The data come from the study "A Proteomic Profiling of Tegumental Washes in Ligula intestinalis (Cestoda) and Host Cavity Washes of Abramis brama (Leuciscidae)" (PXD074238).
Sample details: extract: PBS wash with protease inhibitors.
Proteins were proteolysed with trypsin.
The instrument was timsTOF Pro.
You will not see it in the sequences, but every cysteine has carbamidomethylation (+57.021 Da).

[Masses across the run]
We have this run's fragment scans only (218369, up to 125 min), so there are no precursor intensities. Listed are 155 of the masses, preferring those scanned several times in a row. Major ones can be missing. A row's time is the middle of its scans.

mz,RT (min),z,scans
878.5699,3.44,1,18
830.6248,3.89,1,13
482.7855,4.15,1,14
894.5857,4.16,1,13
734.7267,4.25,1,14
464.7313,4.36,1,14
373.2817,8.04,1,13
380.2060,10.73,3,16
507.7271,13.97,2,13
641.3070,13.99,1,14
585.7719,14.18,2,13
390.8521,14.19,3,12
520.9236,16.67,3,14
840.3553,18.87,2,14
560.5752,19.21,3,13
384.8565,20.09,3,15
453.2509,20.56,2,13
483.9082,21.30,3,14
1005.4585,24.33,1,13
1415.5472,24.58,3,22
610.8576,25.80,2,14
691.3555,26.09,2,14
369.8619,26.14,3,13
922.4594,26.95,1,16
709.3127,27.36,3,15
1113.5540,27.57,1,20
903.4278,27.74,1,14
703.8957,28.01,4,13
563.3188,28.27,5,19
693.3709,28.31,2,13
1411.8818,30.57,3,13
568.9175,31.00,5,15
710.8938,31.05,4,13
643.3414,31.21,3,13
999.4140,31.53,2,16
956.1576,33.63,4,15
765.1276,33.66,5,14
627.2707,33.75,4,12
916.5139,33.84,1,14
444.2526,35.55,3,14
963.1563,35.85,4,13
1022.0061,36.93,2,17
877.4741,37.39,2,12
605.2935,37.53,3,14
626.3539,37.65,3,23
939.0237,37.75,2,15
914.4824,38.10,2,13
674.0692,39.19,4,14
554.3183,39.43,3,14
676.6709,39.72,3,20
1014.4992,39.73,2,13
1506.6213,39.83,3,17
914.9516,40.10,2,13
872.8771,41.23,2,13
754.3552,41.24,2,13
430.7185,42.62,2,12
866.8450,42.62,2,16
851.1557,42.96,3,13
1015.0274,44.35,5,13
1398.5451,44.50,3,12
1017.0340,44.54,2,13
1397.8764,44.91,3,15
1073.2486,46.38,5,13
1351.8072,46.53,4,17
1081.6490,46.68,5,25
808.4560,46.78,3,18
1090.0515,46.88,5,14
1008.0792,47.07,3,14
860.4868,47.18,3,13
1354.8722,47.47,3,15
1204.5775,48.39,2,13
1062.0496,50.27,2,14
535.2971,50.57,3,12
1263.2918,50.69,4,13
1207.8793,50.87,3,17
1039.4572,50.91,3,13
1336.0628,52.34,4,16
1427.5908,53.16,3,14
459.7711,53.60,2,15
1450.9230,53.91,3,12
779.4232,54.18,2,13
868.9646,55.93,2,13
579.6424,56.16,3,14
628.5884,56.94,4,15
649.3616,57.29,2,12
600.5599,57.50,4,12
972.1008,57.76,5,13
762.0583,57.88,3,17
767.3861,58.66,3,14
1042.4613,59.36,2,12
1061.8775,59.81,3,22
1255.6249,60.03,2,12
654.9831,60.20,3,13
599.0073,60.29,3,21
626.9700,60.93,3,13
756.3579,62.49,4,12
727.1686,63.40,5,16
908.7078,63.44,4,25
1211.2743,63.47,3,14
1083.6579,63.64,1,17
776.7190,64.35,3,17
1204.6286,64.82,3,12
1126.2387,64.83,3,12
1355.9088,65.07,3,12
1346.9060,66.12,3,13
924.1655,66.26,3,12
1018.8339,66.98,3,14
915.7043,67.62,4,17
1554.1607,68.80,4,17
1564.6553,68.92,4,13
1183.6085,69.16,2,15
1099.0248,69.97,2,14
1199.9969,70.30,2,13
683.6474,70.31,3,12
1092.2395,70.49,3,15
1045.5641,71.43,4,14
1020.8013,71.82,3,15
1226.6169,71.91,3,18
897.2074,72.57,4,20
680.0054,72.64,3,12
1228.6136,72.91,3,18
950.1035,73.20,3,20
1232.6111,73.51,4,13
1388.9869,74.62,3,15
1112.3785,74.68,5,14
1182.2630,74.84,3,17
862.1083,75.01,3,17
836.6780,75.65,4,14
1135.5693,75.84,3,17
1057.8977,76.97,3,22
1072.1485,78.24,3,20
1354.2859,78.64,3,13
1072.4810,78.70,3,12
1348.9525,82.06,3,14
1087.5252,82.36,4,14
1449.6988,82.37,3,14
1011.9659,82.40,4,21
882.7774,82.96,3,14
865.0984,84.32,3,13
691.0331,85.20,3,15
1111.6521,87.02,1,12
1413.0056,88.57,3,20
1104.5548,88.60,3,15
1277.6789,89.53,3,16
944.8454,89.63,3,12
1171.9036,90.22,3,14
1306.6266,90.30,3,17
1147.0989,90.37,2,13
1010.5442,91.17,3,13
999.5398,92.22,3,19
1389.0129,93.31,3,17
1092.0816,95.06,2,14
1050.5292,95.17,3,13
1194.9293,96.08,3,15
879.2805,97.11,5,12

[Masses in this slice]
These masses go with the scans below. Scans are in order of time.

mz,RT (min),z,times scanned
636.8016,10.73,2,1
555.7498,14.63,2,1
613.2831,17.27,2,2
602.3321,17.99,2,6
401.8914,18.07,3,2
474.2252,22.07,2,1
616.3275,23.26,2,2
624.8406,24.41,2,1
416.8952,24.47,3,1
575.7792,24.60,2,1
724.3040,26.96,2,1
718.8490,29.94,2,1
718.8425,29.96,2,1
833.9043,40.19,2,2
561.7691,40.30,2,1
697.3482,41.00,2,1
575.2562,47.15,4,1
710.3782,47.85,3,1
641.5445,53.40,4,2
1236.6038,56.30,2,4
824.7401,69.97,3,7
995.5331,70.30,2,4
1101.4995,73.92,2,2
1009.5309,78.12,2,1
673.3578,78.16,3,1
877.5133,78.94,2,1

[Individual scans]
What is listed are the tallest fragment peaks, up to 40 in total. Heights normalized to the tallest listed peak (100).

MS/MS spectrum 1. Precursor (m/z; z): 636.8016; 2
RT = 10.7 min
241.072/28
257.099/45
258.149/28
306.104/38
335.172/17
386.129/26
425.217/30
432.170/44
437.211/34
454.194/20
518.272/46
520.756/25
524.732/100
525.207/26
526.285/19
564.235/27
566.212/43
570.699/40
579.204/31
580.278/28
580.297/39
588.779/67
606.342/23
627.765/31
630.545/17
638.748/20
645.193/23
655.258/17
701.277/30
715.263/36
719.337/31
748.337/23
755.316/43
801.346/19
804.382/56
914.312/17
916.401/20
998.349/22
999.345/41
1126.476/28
Possible peptides: no peptide assigned

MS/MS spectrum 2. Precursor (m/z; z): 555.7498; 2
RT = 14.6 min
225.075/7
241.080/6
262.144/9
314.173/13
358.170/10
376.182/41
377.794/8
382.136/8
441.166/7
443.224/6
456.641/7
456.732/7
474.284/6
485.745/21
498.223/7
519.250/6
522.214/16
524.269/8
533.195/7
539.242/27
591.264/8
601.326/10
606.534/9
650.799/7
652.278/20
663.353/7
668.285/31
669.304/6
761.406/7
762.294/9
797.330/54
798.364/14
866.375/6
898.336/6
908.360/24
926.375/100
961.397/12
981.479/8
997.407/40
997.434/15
Possible peptides:
* IAEEQ[Deamidated]YNDK | 99%
Interpreted peaks: y7 = 926.375 | y6 = 797.330 | y3 = 376.182 | y8 = 997.407 | y5 = 668.285 | y4 = 539.242 | y7-H2O = 908.360 | y4-NH3 = 522.214 | b3 = 314.173 | y3-H2O = 358.170 | y2 = 262.144

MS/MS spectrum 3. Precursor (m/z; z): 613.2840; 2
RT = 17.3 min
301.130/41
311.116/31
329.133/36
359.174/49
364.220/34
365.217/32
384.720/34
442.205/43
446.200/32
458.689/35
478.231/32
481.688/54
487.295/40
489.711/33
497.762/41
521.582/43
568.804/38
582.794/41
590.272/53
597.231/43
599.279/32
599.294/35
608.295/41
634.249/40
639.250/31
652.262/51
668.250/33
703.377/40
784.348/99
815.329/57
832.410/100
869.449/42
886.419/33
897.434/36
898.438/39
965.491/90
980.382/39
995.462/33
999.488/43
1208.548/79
Possible peptides:
* [Formyl]-HYLGHNDDVK | 35%
* none of these | 65%
Interpreted peaks: y7 = 784.348 | b8-H2O(2+) = 481.688 | y5 = 590.272 | b3 = 442.205 | a2 = 301.130 | b8 = 980.382 | y8 13C = 898.438 | y8 = 897.434

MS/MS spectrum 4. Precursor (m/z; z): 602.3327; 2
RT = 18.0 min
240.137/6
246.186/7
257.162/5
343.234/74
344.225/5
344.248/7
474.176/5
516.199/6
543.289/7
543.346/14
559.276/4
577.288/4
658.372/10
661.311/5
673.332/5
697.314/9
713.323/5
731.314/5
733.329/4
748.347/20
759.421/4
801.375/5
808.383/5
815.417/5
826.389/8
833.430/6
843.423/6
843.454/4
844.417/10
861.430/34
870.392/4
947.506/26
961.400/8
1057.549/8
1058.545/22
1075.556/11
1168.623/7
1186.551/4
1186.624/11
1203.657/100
Possible peptides:
* KQSTTDSIPVK | 99%
Interpreted peaks: p = 1203.657 | y3 = 343.234 | b8 = 861.430 | y9 = 947.506 | y10-NH3 = 1058.545 | b7 = 748.347 | y5 = 543.346 | y10 = 1075.556 | y6 = 658.372 | b8-NH3 = 844.417 | b10 = 1057.549 | y2 = 246.186 | b2-NH3 = 240.137 | b8-H2O = 843.423 | a8 = 833.430 | b2 = 257.162 | b6 = 661.311 | b7-NH3 = 731.314 | y7 = 759.421 | y8-NH3 = 843.454

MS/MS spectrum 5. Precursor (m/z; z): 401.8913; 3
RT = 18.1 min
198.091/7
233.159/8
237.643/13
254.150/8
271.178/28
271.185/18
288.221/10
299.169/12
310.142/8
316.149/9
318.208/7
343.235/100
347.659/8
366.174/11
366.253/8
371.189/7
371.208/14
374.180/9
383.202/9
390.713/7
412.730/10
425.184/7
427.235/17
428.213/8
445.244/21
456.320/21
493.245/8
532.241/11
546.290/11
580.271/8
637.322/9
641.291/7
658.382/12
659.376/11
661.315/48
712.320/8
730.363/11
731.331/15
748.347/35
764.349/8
Same neutral mass as scan 4, in a different charge state and at about the same time. Shared peaks include scan 4's b6, b7, y3 and y6.
Possible peptides:
* KQSTTDSIPVK | 98%
Interpreted peaks: y3 = 343.235 | b6 = 661.315 | b7 = 748.347 | y4 = 456.320 | b4 = 445.244 | b4-H2O = 427.235 | b7-NH3 = 731.331 | y7-H2O(2+) = 371.208 | y6 = 658.382 | b5 = 546.290 | internal-DSI = 316.149 | b4-NH3 = 428.213

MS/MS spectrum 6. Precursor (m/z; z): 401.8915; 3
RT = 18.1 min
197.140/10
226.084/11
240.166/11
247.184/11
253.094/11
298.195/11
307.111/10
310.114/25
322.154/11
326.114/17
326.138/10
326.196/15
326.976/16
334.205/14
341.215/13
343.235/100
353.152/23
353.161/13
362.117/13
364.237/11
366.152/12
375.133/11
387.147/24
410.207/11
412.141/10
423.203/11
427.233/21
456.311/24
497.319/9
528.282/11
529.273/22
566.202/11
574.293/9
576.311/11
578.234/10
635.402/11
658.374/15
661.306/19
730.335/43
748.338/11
The same precursor as scan 5 and at about the same time. Shared peaks include scan 5's b6, b7, y3, y4 and y6.
Possible peptides:
* KQSTTDSIPVK | 95%
Interpreted peaks: y3 = 343.235 | b7-H2O = 730.335 | y4 = 456.311 | b10(2+) = 529.273 | b6 = 661.306 | y6 = 658.374 | b6-H2O(2+) = 322.154 | b7 = 748.338

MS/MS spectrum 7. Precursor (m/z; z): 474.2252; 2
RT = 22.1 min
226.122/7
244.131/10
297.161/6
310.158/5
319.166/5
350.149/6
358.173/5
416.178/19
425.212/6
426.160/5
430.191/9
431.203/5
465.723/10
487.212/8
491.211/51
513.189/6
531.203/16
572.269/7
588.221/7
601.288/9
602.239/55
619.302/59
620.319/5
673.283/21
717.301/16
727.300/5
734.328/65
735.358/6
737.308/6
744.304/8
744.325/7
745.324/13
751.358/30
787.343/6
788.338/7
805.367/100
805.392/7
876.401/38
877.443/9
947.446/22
Possible peptides:
* AAADKDGDGK | 99%
Interpreted peaks: y8 = 805.367 | y7 = 734.328 | y6 = 619.302 | y5 = 491.211 | y9 = 876.401 | p = 947.446 | internal-DKDG = 416.178 | y7-NH3 = 717.301 | internal-DK = 244.131 | y6-H2O = 601.288 | y9-NH3(2+) = 430.191 | y8-NH3 = 788.338 | b8 = 744.325 | b6 = 572.269 | y8-H2O = 787.343 | b8-NH3 = 727.300 | y3 = 319.166 | y6(2+) = 310.158 | y4-H2O = 358.173

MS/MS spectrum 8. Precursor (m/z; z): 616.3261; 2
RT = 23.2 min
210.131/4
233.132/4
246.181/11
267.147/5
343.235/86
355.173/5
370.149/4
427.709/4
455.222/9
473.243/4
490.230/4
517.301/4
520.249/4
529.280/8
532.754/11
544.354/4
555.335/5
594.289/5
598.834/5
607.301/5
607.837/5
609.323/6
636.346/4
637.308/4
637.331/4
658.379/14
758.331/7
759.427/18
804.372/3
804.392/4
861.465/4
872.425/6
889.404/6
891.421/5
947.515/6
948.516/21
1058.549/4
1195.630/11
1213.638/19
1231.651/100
Against scan 4, the neutral mass is about 27.99 Da heavier. The peaks in common include that scan's y2, y3, y6, y7 and y9.
Possible peptides:
* [Formyl]-KQSTTDSIPVK | 75%
* K[Formyl]QSTTDSIPVK | 15%
Interpreted peaks (top candidate): p = 1231.651 | y3 = 343.235 | y7 = 759.427 | y6 = 658.379 | y2 = 246.181 | b4-H2O = 455.222 | y10-H2O(2+) = 529.280 | b7-H2O = 758.331 | y9 = 947.515 | b2-H2O = 267.147 | y10-NH3 = 1058.549 | b4 = 473.243

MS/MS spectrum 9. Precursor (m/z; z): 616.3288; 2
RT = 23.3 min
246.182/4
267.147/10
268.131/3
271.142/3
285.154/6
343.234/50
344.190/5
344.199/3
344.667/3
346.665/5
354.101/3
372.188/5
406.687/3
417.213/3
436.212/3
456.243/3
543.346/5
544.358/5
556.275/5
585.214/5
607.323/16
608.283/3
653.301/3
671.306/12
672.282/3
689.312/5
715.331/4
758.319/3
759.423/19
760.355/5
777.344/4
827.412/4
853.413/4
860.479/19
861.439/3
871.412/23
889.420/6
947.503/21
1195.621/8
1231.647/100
Relative to scan 4, the neutral mass is about 27.99 Da heavier. Recurring here: scan 4's y2, y3, y5, y7 and y9. Moved by the same mass: that scan's b2 to 285.154, b6 to 689.312, b8 to 889.420.
Possible peptides:
* [Formyl]-KQSTTDSIPVK | 85%
* none of these | 15%
Interpreted peaks: p = 1231.647 | y3 = 343.234 | b8-H2O = 871.412 | y9 = 947.503 | y8 = 860.479 | y7 = 759.423 | p-H2O(2+) = 607.323 | b6-H2O = 671.306 | b2-H2O = 267.147 | b2 = 285.154 | b8 = 889.420 | b3 = 372.188 | y5 = 543.346 | a3 = 344.190 | b6 = 689.312 | b5-H2O = 556.275 | y2 = 246.182 | b7-H2O = 758.319 | b8-H2O(2+) = 436.212 | b2-NH3 = 268.131 | b6-NH3 = 672.282

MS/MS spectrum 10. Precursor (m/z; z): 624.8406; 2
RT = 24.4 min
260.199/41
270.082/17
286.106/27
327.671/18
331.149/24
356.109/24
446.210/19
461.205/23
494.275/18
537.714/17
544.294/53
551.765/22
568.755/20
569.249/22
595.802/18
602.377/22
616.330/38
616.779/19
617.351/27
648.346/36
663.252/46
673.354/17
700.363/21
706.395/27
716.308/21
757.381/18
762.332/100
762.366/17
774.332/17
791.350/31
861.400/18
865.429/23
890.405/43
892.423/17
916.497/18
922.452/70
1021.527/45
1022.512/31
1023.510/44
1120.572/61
Possible peptides:
* KVVGCSCVVIK | 99%
Interpreted peaks: y8 = 922.452 | y10 = 1120.572 | b5 = 544.294 | y9 = 1021.527 | b8 = 890.405 | y2 = 260.199 | p-NH3(2+) = 616.330 | b7 = 791.350 | y7 = 865.429 | internal-SCVV = 446.210 | b7-NH3 = 774.332

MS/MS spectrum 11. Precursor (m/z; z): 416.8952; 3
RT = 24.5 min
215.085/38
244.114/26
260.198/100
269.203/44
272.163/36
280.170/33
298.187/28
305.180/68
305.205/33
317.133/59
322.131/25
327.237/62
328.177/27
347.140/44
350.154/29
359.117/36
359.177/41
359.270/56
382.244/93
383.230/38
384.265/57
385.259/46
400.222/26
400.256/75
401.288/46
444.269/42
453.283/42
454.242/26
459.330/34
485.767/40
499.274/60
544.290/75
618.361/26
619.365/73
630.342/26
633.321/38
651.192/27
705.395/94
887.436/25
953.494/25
Possible peptides:
* KVVGCSCVVIK | 98%
Interpreted peaks: y2 = 260.198 | y6 = 705.395 | b5 = 544.290 | b3 = 327.237 | b4 = 384.265 | y3 = 359.270 | internal-SCV = 347.140 | internal-CVV = 359.177 | y5 = 618.361

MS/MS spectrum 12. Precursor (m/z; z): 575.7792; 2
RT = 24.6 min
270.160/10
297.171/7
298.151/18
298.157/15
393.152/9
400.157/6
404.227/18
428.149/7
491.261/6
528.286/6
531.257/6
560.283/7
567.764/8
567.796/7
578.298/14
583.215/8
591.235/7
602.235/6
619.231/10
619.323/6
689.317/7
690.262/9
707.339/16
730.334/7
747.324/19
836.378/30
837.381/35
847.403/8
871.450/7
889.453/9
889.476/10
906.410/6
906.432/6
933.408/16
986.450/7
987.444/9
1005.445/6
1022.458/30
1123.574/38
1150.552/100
Possible peptides:
* KWEESSWAK | 99%
Interpreted peaks: p = 1150.552 | y7 = 836.378 | y8 = 1022.458 | b6 = 747.324 | y3 = 404.227 | b7 = 933.408 | y6 = 707.339 | b2-NH3 = 298.157 | y5 = 578.298 | y5-H2O = 560.283 | b8-H2O = 986.450 | b2-H2O = 297.171 | y6-H2O = 689.317 | y4 = 491.261 | y8-NH3 = 1005.445

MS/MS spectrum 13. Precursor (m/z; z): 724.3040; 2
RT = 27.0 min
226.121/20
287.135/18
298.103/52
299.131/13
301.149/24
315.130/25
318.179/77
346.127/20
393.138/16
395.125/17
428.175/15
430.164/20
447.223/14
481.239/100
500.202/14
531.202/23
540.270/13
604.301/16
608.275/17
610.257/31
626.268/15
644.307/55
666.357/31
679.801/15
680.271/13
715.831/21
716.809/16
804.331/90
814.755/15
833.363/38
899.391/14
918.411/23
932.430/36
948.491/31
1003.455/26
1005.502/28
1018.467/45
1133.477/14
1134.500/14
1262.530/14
Possible peptides:
* ANEDTLCYYGNK | 99%
Interpreted peaks: y4 = 481.239 | b7 = 804.331 | y3 = 318.179 | y5 = 644.307 | b3-NH3 = 298.103 | y8 = 1018.467 | b3 = 315.130 | y3-NH3 = 301.149 | b5 = 531.202 | internal-EDT = 346.127 | b4 = 430.164 | a3 = 287.135 | b6-H2O = 626.268 | y9 = 1133.477 | y10 = 1262.530 | y11-NH3(2+) = 680.271

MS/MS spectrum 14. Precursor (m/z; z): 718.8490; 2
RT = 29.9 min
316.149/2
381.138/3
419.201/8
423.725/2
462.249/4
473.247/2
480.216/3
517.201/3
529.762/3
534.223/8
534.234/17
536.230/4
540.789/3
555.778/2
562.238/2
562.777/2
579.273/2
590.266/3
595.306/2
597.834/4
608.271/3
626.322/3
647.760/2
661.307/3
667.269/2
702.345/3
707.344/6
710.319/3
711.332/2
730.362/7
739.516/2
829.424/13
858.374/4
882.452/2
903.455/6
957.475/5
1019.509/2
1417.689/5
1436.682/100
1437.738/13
Possible peptides:
* RFDDPVVQSDMK | 90%
Interpreted peaks: p = 1436.682 | b4 = 534.234 | b7 = 829.424 | b3 = 419.201 | b6 = 730.362 | y6 = 707.344 | y8 = 903.455 | b8 = 957.475 | y5 = 608.271 | p-NH3(2+) = 710.319 | internal-PVVQSD = 626.322 | y5-H2O = 590.266 | b4-NH3 = 517.201 | y4 = 480.216

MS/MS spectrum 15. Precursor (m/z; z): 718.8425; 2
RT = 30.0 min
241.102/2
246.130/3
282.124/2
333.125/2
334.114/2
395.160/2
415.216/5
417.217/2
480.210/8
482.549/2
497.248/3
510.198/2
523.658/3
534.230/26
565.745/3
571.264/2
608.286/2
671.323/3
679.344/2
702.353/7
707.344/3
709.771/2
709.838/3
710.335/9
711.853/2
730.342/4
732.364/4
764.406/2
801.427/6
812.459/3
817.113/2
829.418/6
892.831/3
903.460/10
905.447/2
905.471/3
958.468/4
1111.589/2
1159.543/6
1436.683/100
The same precursor as scan 14 and at about the same time. Shared peaks include scan 14's b4, b7, y4, y6 and y8.
Possible peptides:
* RFDDPVVQSDMK | 90%
Interpreted peaks: p = 1436.683 | b4 = 534.230 | y8 = 903.460 | p-NH3(2+) = 710.335 | y4 = 480.210 | a6 = 702.353 | a7 = 801.427 | b7 = 829.418 | b10 = 1159.543 | b7(2+) = 415.216 | b6 = 730.342 | p-H2O(2+) = 709.838 | y6 = 707.344 | b10-H2O(2+) = 571.264

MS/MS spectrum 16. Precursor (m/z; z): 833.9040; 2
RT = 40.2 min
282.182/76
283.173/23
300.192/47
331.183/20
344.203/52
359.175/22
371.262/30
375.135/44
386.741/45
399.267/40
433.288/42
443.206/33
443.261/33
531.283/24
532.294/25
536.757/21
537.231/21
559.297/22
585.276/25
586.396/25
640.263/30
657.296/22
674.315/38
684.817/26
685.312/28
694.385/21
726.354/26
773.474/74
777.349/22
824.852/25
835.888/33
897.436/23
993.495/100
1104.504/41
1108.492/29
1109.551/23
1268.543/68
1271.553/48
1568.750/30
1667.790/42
Possible peptides:
* VTVVCDPSDYN[Deamidated]VVAK | 75%
* none of these | 25%
Interpreted peaks: y9 = 993.495 | b3-H2O = 282.182 | y11 = 1268.543 | b3 = 300.192 | internal-VCD = 375.135 | b4 = 399.267 | b6 = 674.315 | internal-VVC = 359.175 | b5 = 559.297 | y6 = 694.385

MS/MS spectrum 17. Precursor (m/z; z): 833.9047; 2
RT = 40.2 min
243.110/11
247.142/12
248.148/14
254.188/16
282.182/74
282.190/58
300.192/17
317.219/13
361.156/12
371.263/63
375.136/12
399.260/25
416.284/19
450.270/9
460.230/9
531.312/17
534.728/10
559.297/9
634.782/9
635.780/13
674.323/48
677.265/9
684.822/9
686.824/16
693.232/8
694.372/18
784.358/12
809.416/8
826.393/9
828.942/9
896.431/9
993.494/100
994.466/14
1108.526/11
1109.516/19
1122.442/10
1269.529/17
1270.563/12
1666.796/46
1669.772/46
Possible peptides:
* VTVVCDPSDYN[Deamidated]VVAK | 99%
Interpreted peaks: y9 = 993.494 | b3-H2O = 282.182 | a4 = 371.263 | b6 = 674.323 | p = 1666.796 | b4 = 399.260 | y4 = 416.284 | y6 = 694.372 | y5 = 531.312 | b3 = 300.192 | y3 = 317.219 | y14(2+) = 784.358 | internal-VCD = 375.136 | y10 = 1108.526 | y11(2+) = 634.782 | b5 = 559.297 | y8 = 896.431 | y7 = 809.416

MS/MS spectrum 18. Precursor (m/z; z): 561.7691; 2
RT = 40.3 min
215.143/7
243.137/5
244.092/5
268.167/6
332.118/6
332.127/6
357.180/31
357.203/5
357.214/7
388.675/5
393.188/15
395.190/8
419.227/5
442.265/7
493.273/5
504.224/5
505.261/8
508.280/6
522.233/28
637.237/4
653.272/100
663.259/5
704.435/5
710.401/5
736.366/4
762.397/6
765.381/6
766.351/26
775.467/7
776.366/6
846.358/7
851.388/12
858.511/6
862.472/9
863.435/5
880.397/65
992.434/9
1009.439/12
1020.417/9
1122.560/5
Possible peptides:
* LENLMESMR | 99%
Interpreted peaks: y5 = 653.272 | y7 = 880.397 | b3 = 357.180 | y4 = 522.233 | y6 = 766.351 | y3 = 393.188 | y8 = 1009.439 | y8-NH3 = 992.434 | internal-EN = 244.092 | y4-H2O = 504.224 | b2 = 243.137

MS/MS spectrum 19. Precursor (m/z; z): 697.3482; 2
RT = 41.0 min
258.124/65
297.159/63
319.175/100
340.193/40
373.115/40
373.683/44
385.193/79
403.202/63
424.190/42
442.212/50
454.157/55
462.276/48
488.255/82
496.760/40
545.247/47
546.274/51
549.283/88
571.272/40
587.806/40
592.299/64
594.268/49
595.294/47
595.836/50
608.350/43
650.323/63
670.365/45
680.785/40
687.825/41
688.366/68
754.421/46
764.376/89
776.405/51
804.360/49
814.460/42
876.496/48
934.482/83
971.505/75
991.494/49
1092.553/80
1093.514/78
Possible peptides:
* MAVTGGINTVMGSR | 99%
Interpreted peaks: y3 = 319.175 | y7 = 764.376 | y5 = 549.283 | y9 = 934.482 | y11 = 1092.553 | b4-H2O = 385.193 | b4 = 403.202 | b5-H2O = 442.212 | y10 = 991.494 | y7-H2O(2+) = 373.683 | y12-NH3(2+) = 587.806

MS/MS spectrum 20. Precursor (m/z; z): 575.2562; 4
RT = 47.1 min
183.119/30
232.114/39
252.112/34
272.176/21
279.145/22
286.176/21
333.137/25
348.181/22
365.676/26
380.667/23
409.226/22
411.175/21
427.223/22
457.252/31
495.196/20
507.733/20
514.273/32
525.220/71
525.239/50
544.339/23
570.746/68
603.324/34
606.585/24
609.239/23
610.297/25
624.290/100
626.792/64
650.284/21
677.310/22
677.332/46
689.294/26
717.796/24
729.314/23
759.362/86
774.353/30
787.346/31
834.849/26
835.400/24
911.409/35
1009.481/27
Possible peptides:
* SWHNVYCVINNHEMGFYK | 99%
Interpreted peaks: b5 = 624.290 | a6 = 759.362 | b4 = 525.220 | y10(2+) = 626.792 | y7 = 911.409 | y4 = 514.273 | b6 = 787.346 | y3 = 457.252 | y6 = 774.353 | b3 = 411.175 | internal-NNHE = 495.196

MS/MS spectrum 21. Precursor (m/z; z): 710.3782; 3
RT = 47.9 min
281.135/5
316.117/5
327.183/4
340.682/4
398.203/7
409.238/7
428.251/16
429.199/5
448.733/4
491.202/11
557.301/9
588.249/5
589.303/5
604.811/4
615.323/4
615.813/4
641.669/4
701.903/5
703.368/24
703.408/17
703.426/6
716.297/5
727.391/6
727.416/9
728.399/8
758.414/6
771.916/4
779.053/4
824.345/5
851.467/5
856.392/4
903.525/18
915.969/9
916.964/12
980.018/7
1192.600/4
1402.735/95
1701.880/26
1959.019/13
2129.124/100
Possible peptides:
* GLKEGELPICESLKDTIAR | 90%
Interpreted peaks: p = 2129.124 | y12 = 1402.735 | y15 = 1701.880 | y8 = 903.525 | y6 = 703.408 | b4 = 428.251 | y17 = 1959.019 | y5-H2O = 557.301 | y16(2+) = 915.969 | y17(2+) = 980.018 | y13(2+) = 758.414 | b7 = 727.391 | internal-EGE = 316.117 | internal-EGEL = 429.199 | y10 = 1192.600

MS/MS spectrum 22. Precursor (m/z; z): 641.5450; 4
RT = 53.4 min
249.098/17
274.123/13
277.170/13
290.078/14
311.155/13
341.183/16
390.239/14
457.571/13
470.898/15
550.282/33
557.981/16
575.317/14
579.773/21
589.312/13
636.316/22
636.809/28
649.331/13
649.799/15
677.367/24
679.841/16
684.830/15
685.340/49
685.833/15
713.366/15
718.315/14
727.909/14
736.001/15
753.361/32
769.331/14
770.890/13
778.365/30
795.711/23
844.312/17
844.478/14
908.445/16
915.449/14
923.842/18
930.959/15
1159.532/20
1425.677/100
Possible peptides:
* YLICADCEIGPIGWHCLDDKK | 90%
Interpreted peaks: y12 = 1425.677 | y6 = 778.365 | y10(2+) = 636.316 | y9(2+) = 579.773 | y11(2+) = 684.830 | b6-H2O = 718.315 | y7 = 915.449 | b3 = 390.239

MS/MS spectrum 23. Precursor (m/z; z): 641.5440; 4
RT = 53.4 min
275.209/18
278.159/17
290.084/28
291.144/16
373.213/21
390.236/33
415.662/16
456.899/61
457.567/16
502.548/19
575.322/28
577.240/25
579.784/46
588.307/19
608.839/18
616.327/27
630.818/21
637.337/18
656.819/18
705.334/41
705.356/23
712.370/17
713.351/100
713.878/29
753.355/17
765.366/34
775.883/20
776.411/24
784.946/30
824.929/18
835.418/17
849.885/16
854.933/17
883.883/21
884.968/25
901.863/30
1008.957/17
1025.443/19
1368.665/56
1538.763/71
Possible peptides:
* YLICADCEIGPIGWHCLDDKK | 90%
Interpreted peaks: y12(2+) = 713.351 | y13 = 1538.763 | y11(3+) = 456.899 | y11 = 1368.665 | b3 = 390.236 | y3-NH3 = 373.213 | y2 = 275.209

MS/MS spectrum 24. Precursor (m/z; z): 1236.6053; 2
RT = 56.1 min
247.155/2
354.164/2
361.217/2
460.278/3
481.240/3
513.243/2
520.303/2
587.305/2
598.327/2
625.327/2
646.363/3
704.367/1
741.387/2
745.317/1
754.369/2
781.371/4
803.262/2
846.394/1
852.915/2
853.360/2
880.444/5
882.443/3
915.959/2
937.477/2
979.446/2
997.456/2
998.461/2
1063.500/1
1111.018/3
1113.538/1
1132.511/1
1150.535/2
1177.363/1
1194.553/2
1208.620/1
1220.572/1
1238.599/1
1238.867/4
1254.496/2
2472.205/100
Possible peptides:
* FVAYYHVGSSEVVSDSVWVDVK | 90%
Interpreted peaks: p = 2472.205 | b7 = 880.444 | b6 = 781.371 | y5 = 646.363 | b4 = 481.240 | y4 = 460.278 | b14-H2O(2+) = 754.369 | y20(2+) = 1113.538

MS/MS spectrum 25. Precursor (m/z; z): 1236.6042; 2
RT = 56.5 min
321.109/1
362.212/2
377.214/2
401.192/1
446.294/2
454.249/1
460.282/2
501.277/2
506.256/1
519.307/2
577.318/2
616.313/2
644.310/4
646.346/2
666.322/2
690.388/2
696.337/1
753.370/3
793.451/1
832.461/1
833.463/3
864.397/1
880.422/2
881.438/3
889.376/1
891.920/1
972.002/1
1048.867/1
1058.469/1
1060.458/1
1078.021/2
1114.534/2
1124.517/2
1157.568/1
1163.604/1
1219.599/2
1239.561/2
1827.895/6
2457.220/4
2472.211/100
Possible peptides:
* FVAYYHVGSSEVVSDSVWVDVK | 90%
Interpreted peaks: p = 2472.211 | b5 = 644.310 | y5 = 646.346 | y4 = 460.282 | b7 = 880.422 | a5 = 616.313 | y19(2+) = 1078.021 | y7 = 832.461 | b16(2+) = 864.397

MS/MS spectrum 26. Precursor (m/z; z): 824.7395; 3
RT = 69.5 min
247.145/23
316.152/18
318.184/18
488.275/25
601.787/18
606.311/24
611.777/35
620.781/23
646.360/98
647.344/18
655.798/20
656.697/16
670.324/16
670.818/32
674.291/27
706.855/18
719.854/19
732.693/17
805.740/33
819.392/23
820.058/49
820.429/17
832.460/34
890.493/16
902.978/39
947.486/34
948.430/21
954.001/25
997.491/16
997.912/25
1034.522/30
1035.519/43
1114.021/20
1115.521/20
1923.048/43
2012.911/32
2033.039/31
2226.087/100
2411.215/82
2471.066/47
Possible peptides:
* FVAYYHVGSSEVVSDSVWVDVK | 90%
Interpreted peaks: y20 = 2226.087 | y5 = 646.360 | b11-H2O(2+) = 611.777 | y7 = 832.460 | y8 = 947.486 | y9 = 1034.522 | b11(2+) = 620.781 | b2 = 247.145 | b20(2+) = 1114.021 | b13(2+) = 719.854 | b3 = 318.184 | internal-SEV = 316.152 | b12(2+) = 670.324

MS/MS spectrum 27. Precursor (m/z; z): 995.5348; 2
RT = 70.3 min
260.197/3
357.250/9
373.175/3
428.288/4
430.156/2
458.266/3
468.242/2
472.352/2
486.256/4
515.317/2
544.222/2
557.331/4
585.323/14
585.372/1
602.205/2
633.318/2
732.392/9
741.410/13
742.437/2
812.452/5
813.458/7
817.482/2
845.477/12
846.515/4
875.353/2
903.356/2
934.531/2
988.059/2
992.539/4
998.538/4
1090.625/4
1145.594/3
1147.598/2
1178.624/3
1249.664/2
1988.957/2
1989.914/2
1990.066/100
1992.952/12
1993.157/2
Possible peptides:
* KEDLVFIFWAPESAPLK | 99%
Interpreted peaks: p = 1990.066 | b5 = 585.323 | y7 = 741.410 | b7 = 845.477 | b6 = 732.392 | y3 = 357.250 | y8 = 812.452 | b4 = 486.256 | a5 = 557.331 | y9 = 998.538 | b8 = 992.539 | y4 = 428.288 | b9 = 1178.624 | y10 = 1145.594 | y2 = 260.197 | b3 = 373.175 | y5 = 515.317 | a7 = 817.482 | b4-H2O = 468.242 | b10 = 1249.664

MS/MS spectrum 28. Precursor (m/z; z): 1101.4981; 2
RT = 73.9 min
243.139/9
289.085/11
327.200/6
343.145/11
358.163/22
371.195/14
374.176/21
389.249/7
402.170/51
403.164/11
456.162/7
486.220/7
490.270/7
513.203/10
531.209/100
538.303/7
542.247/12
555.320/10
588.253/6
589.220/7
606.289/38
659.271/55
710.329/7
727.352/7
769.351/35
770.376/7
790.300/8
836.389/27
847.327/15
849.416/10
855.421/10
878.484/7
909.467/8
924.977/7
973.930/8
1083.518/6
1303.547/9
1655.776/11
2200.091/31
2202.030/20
Possible peptides:
* [Acetyl]-MDLEQMGPQTFLYGCELK | 90%
Interpreted peaks: b4 = 531.209 | b5 = 659.271 | b3 = 402.170 | y5 = 606.289 | y6 = 769.351 | y14(2+) = 836.389 | a3 = 374.176 | b7 = 847.327 | b2 = 289.085 | internal-CEL = 403.164 | b4-H2O = 513.203 | b11-NH3 = 1303.547 | b6 = 790.300 | internal-DLEQ = 486.220

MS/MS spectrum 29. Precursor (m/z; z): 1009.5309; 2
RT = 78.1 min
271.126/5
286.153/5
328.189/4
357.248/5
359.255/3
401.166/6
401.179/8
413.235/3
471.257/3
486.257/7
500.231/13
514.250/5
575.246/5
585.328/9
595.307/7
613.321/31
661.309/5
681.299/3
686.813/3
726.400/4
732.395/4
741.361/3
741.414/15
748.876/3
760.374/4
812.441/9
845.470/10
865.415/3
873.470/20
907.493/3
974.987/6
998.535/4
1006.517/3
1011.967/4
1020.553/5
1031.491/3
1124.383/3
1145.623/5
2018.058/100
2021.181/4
Compared with scan 27, this peptide measures about 27.99 Da heavier. Recurring here: scan 27's y3, y7, y8 and y9. Moved by the same mass: that scan's b3 to 401.166, b4 to 514.250, b5 to 613.321, b6 to 760.374, b7 to 873.470.
Possible peptides:
* [Formyl]-KEDLVFIFWAPESAPLK | 70%
* K[Formyl]EDLVFIFWAPESAPLK | 15%
* none of these | 15%
Interpreted peaks (top candidate): p = 2018.058 | b5 = 613.321 | b7 = 873.470 | y7 = 741.414 | a7 = 845.470 | a5 = 585.328 | y8 = 812.441 | a4 = 486.257 | b5-H2O = 595.307 | b3 = 401.166 | b4 = 514.250 | y3 = 357.248 | b8 = 1020.553 | b6 = 760.374 | a6 = 732.395 | internal-DLV = 328.189 | y9 = 998.535

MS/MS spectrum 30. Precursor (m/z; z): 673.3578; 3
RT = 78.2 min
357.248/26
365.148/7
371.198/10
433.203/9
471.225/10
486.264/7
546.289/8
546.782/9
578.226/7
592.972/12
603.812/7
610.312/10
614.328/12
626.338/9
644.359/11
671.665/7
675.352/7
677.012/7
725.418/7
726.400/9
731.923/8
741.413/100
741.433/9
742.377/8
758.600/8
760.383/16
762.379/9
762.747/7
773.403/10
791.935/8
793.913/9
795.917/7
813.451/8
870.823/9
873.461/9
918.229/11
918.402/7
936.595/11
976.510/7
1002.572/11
Possible peptides:
* [Formyl]-KEDLVFIFWAPESAPLK | 25%
* none of these | 75%
Interpreted peaks: y7 = 741.413 | y3 = 357.248 | b6 = 760.383 | y6 = 644.359 | b7 = 873.461 | b6-H2O = 742.377 | b9(2+) = 603.812

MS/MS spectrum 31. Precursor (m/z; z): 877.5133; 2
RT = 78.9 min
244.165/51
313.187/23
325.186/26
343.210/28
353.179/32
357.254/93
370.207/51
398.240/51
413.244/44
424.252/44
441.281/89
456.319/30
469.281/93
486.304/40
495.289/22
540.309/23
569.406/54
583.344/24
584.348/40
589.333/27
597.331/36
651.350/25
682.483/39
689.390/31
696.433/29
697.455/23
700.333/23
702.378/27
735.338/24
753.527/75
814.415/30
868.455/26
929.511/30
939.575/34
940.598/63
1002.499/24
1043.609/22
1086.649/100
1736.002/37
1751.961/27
Possible peptides:
* AQLGVQAFADALLVIPK | 99%
Interpreted peaks: y10 = 1086.649 | b5 = 469.281 | y3 = 357.254 | a5 = 441.281 | y7 = 753.527 | y5 = 569.406 | b4 = 370.207 | y2 = 244.165 | internal-QLGV = 398.240 | y6 = 682.483 | b6 = 597.331 | y9 = 939.575 | b4-NH3 = 353.179 | y4 = 456.319 | b9-H2O = 868.455 | b7-NH3 = 651.350 | b3 = 313.187

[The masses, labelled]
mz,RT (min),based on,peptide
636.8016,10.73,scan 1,unassigned
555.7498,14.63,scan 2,IAEEQ[Deamidated]YNDK
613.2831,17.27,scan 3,[Formyl]-HYLGHNDDVK (only a guess)
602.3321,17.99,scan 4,KQSTTDSIPVK
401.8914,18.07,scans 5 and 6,KQSTTDSIPVK
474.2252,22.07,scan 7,AAADKDGDGK
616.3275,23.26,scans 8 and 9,[Formyl]-KQSTTDSIPVK
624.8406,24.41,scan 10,KVVGCSCVVIK
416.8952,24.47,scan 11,KVVGCSCVVIK
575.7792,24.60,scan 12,KWEESSWAK
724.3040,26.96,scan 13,ANEDTLCYYGNK
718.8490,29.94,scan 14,RFDDPVVQSDMK
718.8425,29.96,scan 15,RFDDPVVQSDMK
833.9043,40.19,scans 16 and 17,VTVVCDPSDYN[Deamidated]VVAK
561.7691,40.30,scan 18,LENLMESMR
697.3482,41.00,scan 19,MAVTGGINTVMGSR
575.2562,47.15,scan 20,SWHNVYCVINNHEMGFYK
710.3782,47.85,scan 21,GLKEGELPICESLKDTIAR
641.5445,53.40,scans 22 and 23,YLICADCEIGPIGWHCLDDKK
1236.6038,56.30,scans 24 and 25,FVAYYHVGSSEVVSDSVWVDVK
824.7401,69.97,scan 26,FVAYYHVGSSEVVSDSVWVDVK
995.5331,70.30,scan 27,KEDLVFIFWAPESAPLK
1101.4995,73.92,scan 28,[Acetyl]-MDLEQMGPQTFLYGCELK
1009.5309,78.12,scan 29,[Formyl]-KEDLVFIFWAPESAPLK (site uncertain)
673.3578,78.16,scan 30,[Formyl]-KEDLVFIFWAPESAPLK (only a guess)
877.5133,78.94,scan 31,AQLGVQAFADALLVIPK